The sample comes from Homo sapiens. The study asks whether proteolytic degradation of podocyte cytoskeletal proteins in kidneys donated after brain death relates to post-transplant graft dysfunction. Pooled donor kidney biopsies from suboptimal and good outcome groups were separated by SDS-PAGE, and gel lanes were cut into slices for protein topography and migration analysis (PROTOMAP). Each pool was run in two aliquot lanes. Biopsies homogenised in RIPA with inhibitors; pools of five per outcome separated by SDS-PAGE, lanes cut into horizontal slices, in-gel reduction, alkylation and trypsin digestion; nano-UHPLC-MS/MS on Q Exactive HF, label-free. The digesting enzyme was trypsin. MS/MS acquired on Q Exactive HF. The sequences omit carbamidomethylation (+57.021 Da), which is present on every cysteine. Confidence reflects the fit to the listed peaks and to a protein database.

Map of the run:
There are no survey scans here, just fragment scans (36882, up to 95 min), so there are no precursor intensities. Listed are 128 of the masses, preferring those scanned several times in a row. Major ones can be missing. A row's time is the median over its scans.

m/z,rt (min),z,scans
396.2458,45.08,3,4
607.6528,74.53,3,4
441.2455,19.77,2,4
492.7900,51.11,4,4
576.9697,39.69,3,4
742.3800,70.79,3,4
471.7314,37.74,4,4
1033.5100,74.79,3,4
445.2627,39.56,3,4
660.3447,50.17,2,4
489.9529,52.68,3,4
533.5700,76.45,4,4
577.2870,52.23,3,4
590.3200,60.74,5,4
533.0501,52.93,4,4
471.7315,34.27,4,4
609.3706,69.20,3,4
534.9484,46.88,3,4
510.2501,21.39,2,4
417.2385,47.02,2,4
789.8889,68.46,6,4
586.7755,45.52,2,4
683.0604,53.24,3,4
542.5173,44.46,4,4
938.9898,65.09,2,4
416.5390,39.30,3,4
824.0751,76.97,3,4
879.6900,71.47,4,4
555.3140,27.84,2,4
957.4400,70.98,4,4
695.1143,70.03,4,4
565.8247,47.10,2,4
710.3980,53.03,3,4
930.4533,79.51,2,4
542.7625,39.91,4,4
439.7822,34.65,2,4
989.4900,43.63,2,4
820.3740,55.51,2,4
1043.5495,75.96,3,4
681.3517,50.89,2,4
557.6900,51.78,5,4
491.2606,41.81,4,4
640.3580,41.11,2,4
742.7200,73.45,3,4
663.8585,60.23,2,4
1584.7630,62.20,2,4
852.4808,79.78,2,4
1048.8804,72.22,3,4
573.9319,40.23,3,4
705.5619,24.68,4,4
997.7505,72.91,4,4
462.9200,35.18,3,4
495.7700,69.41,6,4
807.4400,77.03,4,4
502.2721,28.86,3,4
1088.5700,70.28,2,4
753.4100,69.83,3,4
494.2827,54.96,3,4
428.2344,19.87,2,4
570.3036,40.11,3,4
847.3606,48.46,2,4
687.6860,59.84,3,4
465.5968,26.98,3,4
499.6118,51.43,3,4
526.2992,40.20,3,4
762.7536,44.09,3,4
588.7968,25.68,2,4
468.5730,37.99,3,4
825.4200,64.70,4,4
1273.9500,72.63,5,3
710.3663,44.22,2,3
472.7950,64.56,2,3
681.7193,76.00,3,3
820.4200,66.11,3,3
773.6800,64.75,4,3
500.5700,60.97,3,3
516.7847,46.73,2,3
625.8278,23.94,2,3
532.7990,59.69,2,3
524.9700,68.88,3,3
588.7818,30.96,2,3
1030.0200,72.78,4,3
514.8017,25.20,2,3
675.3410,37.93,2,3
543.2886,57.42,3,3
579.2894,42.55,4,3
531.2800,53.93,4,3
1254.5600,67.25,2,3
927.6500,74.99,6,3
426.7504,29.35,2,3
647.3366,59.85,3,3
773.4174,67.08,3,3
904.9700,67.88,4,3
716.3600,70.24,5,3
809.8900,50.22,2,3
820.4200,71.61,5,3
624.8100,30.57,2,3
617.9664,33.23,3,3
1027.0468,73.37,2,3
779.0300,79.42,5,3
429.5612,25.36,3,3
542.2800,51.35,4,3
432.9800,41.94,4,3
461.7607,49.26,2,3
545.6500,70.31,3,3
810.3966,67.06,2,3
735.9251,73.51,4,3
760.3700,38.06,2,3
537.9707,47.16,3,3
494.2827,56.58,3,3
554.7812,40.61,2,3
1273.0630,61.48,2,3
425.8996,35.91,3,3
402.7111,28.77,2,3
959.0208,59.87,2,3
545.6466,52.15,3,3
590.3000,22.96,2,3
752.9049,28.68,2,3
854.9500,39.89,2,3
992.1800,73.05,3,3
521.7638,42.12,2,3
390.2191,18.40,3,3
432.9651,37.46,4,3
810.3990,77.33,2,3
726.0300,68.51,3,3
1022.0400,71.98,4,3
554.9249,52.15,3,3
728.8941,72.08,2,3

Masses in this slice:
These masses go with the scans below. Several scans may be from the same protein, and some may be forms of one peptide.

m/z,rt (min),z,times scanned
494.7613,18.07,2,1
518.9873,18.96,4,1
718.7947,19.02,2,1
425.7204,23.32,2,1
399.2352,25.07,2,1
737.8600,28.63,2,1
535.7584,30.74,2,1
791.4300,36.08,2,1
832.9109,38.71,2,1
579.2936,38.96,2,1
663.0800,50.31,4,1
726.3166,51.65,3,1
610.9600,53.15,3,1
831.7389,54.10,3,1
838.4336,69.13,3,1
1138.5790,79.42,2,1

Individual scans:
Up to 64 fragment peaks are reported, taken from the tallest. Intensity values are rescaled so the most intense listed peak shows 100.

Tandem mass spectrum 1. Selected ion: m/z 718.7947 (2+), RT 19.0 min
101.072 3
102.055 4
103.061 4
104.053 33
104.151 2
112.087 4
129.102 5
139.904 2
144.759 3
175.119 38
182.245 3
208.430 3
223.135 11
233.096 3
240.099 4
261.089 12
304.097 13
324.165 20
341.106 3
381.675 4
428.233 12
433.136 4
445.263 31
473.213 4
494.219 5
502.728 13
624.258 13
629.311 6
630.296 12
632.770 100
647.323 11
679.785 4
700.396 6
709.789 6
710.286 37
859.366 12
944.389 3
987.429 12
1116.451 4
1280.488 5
Peak labels: {"175.119": "y1", "445.263": "y3", "647.323": "y5", "381.675": "y6++", "502.728": "y8++", "632.770": "y10++", "304.097": "b3", "433.136": "b4", "428.233": "y3-NH3", "629.311": "y5-H2O", "630.296": "y5-NH3", "859.366": "y7-NH3", "987.429": "y8-NH3", "494.219": "y8-NH3++", "1116.451": "y9-NH3", "624.258": "y10-NH3++", "709.789": "parent-H2O++", "710.286": "parent-NH3++", "233.096": "int ME-CO", "261.089": "int ME", "473.213": "int SDNR", "101.072": "immonium Q", "102.055": "immonium E", "104.053": "immonium M", "112.087": "immonium R-NH3"}
Candidates: {"GDMEQNDSDNRR": "99%"}

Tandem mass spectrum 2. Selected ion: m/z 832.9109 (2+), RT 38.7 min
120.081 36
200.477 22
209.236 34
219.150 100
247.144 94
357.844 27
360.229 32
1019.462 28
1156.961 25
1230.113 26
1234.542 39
Peak labels: {"1019.462": "y8", "1234.542": "y10", "247.144": "b2", "360.229": "b3", "219.150": "a2", "120.081": "immonium F"}
Candidates: {"VFLATNSDYKYTDK": "90%"}

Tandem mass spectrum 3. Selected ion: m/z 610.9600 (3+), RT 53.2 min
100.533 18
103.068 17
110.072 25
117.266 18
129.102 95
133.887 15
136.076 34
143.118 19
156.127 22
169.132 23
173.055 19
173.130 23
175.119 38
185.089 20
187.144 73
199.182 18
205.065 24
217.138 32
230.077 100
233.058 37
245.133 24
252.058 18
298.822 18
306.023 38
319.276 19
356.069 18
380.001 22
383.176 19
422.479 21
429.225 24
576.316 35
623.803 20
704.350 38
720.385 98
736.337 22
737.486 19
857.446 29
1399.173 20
Peak labels: {"175.119": "y1", "720.385": "y6", "857.446": "y7", "429.225": "y7++", "623.803": "y10++", "173.055": "b2", "230.077": "b3", "736.337": "y12-NH3++", "110.072": "immonium H"}
Candidates: {"DGGLQNM[+15.9949]ELHGMIMLR": "90%"}

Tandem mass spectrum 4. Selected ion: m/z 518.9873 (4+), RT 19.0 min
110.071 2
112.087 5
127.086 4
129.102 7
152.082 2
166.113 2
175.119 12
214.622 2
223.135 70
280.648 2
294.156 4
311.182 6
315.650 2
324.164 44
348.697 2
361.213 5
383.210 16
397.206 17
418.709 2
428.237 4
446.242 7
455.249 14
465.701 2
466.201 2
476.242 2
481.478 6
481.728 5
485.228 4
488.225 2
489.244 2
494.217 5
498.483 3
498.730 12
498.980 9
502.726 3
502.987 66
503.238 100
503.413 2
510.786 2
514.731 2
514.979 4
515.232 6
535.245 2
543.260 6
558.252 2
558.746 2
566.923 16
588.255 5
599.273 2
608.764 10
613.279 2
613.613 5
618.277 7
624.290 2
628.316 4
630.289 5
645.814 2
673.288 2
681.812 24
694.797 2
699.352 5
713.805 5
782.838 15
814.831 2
Peak labels: {"175.119": "y1", "166.113": "y2++", "223.135": "y3++", "280.648": "y4++", "324.164": "y5++", "502.726": "y8++", "588.255": "y15+++", "311.182": "b3", "397.206": "b8++", "535.245": "b10++", "599.273": "b11++", "713.805": "b13++", "814.831": "b15++", "428.237": "y3-NH3", "214.622": "y3-NH3++", "543.260": "y4-NH3", "630.289": "y5-NH3", "315.650": "y5-NH3++", "494.217": "y8-NH3++", "294.156": "b3-NH3", "127.086": "a2", "502.987": "parent-CH4SO++++", "514.731": "parent-NH3++++", "112.087": "immonium R-NH3", "503.238": "parent-CH4SO++++ isotope", "514.979": "parent-NH3++++ isotope", "515.232": "parent-NH3++++ 2nd isotope"}
Candidates: {"GPRPGRGDM[+15.9949]EQNDSDNRR": "99%"}

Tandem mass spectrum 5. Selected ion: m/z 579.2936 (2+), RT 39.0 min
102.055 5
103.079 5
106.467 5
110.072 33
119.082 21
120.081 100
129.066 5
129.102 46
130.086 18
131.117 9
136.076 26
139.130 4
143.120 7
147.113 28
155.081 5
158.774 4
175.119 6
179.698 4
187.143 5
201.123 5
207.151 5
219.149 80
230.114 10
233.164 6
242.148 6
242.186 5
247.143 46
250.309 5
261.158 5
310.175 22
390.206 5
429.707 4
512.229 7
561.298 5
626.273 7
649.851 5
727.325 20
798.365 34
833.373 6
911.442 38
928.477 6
Peak labels: {"147.113": "y1", "310.175": "y2", "512.229": "y4", "626.273": "y5", "727.325": "y6", "798.365": "y7", "911.442": "y8", "247.143": "b2", "129.102": "y1-H2O", "130.086": "y1-NH3", "219.149": "a2", "233.164": "int FL-CO", "261.158": "int FL", "120.081": "immonium F", "136.076": "immonium Y"}
Candidates: {"VFLATNSDYK": "99%"}

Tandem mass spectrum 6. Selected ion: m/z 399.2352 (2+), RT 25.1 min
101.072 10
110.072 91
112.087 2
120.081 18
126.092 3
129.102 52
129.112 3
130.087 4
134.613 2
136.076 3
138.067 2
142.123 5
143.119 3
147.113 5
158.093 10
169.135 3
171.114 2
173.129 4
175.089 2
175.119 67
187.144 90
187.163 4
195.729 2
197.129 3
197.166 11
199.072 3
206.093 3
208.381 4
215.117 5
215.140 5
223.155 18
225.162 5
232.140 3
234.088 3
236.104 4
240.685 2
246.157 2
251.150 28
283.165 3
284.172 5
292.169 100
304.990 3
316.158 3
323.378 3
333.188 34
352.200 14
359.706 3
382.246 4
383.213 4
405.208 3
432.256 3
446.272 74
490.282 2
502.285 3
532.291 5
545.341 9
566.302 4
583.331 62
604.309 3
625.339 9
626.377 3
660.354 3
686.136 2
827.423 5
Peak labels: {"175.119": "y1", "232.140": "y2", "333.188": "y3", "446.272": "y4", "583.331": "y5", "292.169": "y5++", "215.140": "b2", "352.200": "b3", "158.093": "y1-NH3", "215.117": "y2-NH3", "316.158": "y3-NH3", "566.302": "y5-NH3", "283.165": "y5-H2O++", "197.129": "b2-H2O", "187.144": "a2", "223.155": "int IH-CO", "251.150": "int IH", "110.072": "immonium H", "112.087": "immonium R-NH3", "129.112": "immonium R"}
Candidates: {"TIHLTGR": "98%"}

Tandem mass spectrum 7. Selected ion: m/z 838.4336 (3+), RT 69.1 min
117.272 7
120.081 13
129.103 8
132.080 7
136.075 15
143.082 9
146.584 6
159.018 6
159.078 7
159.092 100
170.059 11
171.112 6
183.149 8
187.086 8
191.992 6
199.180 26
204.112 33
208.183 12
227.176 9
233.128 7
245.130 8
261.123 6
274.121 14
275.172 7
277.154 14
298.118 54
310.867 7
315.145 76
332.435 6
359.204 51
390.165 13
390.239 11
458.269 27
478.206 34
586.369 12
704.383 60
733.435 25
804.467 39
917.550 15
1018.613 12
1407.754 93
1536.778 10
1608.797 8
Peak labels: {"359.204": "y3", "458.269": "y4", "586.369": "y5", "733.435": "y6", "804.467": "y7", "917.550": "y8", "1018.613": "y9", "1407.754": "y12", "1536.778": "y13", "315.145": "b2", "478.206": "b3", "704.383": "b5", "298.118": "b2-NH3", "143.082": "int AA", "199.180": "int LL-CO", "227.176": "int LL", "233.128": "int PY-CO", "245.130": "int LM", "261.123": "int PY", "274.121": "int MAA", "277.154": "int YL", "390.165": "int EPY", "390.239": "int YLL", "120.081": "immonium F", "136.075": "immonium Y", "159.092": "immonium W"}
Candidates: {"WQYLLMAAEPYETIAFKVPSR": "99%"}

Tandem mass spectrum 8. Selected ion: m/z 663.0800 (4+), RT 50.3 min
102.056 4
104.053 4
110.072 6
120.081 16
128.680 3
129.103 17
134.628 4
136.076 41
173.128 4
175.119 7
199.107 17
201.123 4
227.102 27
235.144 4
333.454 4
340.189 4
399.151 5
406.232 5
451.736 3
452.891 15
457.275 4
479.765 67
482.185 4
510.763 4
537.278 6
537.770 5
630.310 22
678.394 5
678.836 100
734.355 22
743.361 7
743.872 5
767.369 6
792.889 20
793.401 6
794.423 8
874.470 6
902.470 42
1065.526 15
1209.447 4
Peak labels: {"175.119": "y1", "406.232": "y7++", "479.765": "y8++", "537.278": "y9++", "630.310": "y11++", "678.836": "y12++", "452.891": "y12+++", "743.361": "y13++", "792.889": "y14++", "902.470": "b7", "451.736": "b7++", "1065.526": "b8", "794.423": "y7-NH3", "734.355": "y13-H2O++", "199.107": "int EP-CO", "227.102": "int EP", "399.151": "int PGED", "102.056": "immonium E", "120.081": "immonium F", "136.076": "immonium Y"}
Candidates: {"LIRDFQEYVEPGEDFPASPQRR": "90%"}

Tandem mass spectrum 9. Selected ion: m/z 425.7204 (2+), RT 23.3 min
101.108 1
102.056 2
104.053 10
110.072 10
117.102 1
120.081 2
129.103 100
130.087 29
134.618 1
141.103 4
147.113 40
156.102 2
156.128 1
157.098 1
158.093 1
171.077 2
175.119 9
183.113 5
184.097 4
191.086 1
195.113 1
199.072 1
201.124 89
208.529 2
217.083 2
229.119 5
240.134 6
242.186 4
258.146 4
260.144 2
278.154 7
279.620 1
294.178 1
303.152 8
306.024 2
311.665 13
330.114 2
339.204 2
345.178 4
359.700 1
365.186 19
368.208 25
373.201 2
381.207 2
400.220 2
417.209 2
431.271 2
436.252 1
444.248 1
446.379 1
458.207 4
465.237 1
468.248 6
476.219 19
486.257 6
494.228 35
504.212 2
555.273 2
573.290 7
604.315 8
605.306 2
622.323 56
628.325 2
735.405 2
Peak labels: {"147.113": "y1", "278.154": "y2", "365.186": "y3", "494.228": "y4", "622.323": "y5", "311.665": "y5++", "735.405": "y6", "368.208": "y6++", "229.119": "b2", "486.257": "b4", "573.290": "b5", "129.103": "y1-H2O", "130.087": "y1-NH3", "260.144": "y2-H2O", "476.219": "y4-H2O", "604.315": "y5-H2O", "303.152": "y5-NH3++", "339.204": "b3-H2O", "468.248": "b4-H2O", "555.273": "b5-H2O", "201.124": "a2", "417.209": "parent-NH3++", "199.072": "int ES-H2O", "217.083": "int ES", "240.134": "int KE-H2O", "242.186": "int LK", "258.146": "int KE", "345.178": "int KES", "101.108": "immonium K", "102.056": "immonium E", "104.053": "immonium M"}
Candidates: {"DLKESMK": "99%"}

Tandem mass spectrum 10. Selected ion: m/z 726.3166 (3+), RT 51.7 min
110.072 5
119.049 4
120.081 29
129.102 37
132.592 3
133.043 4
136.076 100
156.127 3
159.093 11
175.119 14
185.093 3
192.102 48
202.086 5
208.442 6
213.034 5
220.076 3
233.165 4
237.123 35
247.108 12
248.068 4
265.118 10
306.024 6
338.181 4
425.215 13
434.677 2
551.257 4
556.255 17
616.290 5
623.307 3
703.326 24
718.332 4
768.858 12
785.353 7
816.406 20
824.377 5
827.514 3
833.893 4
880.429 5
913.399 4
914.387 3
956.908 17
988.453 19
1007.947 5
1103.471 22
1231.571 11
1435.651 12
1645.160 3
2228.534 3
Peak labels: {"175.119": "y1", "338.181": "y2", "425.215": "y3", "556.255": "y4", "703.326": "y5", "816.406": "y6", "988.453": "y8", "1103.471": "y9", "1231.571": "y10", "616.290": "y10++", "1435.651": "y12", "718.332": "y12++", "768.858": "y13++", "913.399": "y15++", "956.908": "y16++", "265.118": "b2", "824.377": "y14-H2O++", "247.108": "b2-H2O", "237.123": "a2", "220.076": "int SC-CO", "248.068": "int SC", "120.081": "immonium F", "133.043": "immonium C(cam)", "136.076": "immonium Y"}
Candidates: {"YTSCETGFKDGDLFMSYR": "99%"}

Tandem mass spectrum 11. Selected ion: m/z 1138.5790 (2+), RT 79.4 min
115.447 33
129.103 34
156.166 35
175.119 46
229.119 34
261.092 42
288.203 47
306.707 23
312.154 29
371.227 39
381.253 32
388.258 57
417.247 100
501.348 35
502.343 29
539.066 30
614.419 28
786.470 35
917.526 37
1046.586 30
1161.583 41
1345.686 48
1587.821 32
Peak labels: {"388.258": "y3", "501.348": "y4", "614.419": "y5", "786.470": "y7", "917.526": "y8", "1161.583": "y10", "1345.686": "y12", "1587.821": "y14", "261.092": "b2", "129.103": "y1-H2O", "371.227": "y3-NH3", "229.119": "int LD"}
Candidates: {"EMLDTVLEALDEMGDLLQLK": "90%"}

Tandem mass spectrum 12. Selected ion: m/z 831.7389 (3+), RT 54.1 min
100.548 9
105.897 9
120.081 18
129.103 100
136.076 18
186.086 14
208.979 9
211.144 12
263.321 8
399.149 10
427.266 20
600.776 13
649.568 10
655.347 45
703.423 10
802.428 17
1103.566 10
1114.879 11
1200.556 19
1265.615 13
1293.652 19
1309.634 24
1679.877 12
Peak labels: {"655.347": "y6", "802.428": "y7", "1200.556": "y11", "600.776": "y11++", "1293.652": "b10", "399.149": "int PGED", "120.081": "immonium F", "136.076": "immonium Y"}
Candidates: {"LIRDFQEYVEPGEDFPASPQR": "60%", "anything else": "40%"}

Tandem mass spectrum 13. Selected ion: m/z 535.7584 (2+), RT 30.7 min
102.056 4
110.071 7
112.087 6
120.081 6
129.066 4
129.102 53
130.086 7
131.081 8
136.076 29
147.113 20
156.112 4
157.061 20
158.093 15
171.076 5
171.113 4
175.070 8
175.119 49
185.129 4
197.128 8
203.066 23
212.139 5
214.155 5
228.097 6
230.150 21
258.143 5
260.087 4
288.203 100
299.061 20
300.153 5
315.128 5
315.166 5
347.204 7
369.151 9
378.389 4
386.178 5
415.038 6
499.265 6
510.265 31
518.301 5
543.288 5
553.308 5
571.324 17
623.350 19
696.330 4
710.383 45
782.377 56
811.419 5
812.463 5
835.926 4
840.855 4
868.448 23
Peak labels: {"175.119": "y1", "347.204": "y3", "510.265": "y4", "623.350": "y5", "710.383": "y6", "811.419": "y7", "868.448": "y8", "203.066": "b2", "260.087": "b3", "158.093": "y1-NH3", "175.070": "a2", "112.087": "immonium R-NH3", "136.076": "immonium Y"}
Candidates: {"SDGTSLYATR": "99%"}

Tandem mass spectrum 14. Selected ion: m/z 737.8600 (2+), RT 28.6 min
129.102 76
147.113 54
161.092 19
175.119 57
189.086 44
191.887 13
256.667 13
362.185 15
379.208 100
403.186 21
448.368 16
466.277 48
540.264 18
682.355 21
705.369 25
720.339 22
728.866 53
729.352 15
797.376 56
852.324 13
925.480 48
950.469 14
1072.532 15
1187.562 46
Peak labels: {"175.119": "y1", "466.277": "y3", "682.355": "y5", "797.376": "y6", "925.480": "y7", "1072.532": "y8", "1187.562": "y9", "189.086": "b2", "403.186": "b4", "161.092": "a2", "728.866": "parent-H2O++", "729.352": "parent-NH3++"}
Candidates: {"TSVDFKDTDYKR": "99%"}

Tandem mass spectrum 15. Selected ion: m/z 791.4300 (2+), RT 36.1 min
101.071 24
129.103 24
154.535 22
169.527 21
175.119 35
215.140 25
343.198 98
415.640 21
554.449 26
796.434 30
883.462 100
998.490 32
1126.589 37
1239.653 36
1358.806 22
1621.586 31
Peak labels: {"175.119": "y1", "796.434": "y8", "883.462": "y9", "998.490": "y10", "1126.589": "y11", "1239.653": "y12", "215.140": "b2", "343.198": "b3", "101.071": "immonium Q"}
Candidates: {"TLQIKDSPPEVAGAR": "99%"}

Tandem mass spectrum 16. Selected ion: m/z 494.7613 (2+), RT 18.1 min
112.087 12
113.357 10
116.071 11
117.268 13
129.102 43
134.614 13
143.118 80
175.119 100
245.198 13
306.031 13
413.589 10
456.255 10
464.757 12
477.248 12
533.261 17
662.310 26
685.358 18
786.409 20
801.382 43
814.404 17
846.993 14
Peak labels: {"175.119": "y1", "533.261": "y4", "662.310": "y5", "456.255": "b4", "685.358": "b6", "814.404": "b7", "801.382": "y6-NH3", "143.118": "a2", "786.409": "a7", "112.087": "immonium R-NH3"}
Candidates: {"AVRETQER": "98%"}

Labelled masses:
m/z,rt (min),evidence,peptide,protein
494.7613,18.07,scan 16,AVRETQER,ARCN1
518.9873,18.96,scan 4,GPRPGRGDM[+15.9949]EQNDSDNRR,G3BP2
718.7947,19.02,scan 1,GDMEQNDSDNRR,G3BP2
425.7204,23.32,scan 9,DLKESMK,RO60 (or a close relative)
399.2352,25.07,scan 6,TIHLTGR,SGSH
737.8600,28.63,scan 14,TSVDFKDTDYKR,NT5C2
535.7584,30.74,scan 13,SDGTSLYATR,RARS2
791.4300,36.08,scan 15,TLQIKDSPPEVAGAR,RARS2
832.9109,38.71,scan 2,VFLATNSDYKYTDK,NT5C2
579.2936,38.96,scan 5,VFLATNSDYK,NT5C2
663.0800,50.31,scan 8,LIRDFQEYVEPGEDFPASPQRR,DYNC1LI1
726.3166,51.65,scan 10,YTSCETGFKDGDLFMSYR,NT5C2
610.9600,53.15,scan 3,DGGLQNM[+15.9949]ELHGMIMLR,ARCN1
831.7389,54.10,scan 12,LIRDFQEYVEPGEDFPASPQR (uncertain),"DYNC1LI1, if the peptide is right"
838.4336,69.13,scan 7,WQYLLMAAEPYETIAFKVPSR,SF3A2
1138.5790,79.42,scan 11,EMLDTVLEALDEMGDLLQLK,SPTLC3

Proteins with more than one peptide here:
- Scans 1 and 4: 2 peptides of Ras GTPase-activating protein-binding protein 2 (G3BP2, Q9UN86). These scans cover residues 306-323 of its 482 residues.
- Scans 2, 5, 10 and 14: 4 peptides of Cytosolic purine 5'-nucleotidase (NT5C2, P49902). These scans cover residues 178-195, 245-258 and 510-521 of its 561 residues.
- Scans 3 and 16: 2 peptides of Coatomer subunit delta (ARCN1, P48444). These scans cover residues 146-153 and 289-304 of its 511 residues.
- Scans 13 and 15: 2 peptides of Probable arginine--tRNA ligase, mitochondrial (RARS2, Q5T160). These scans cover residues 316-325 and 538-552 of its 578 residues.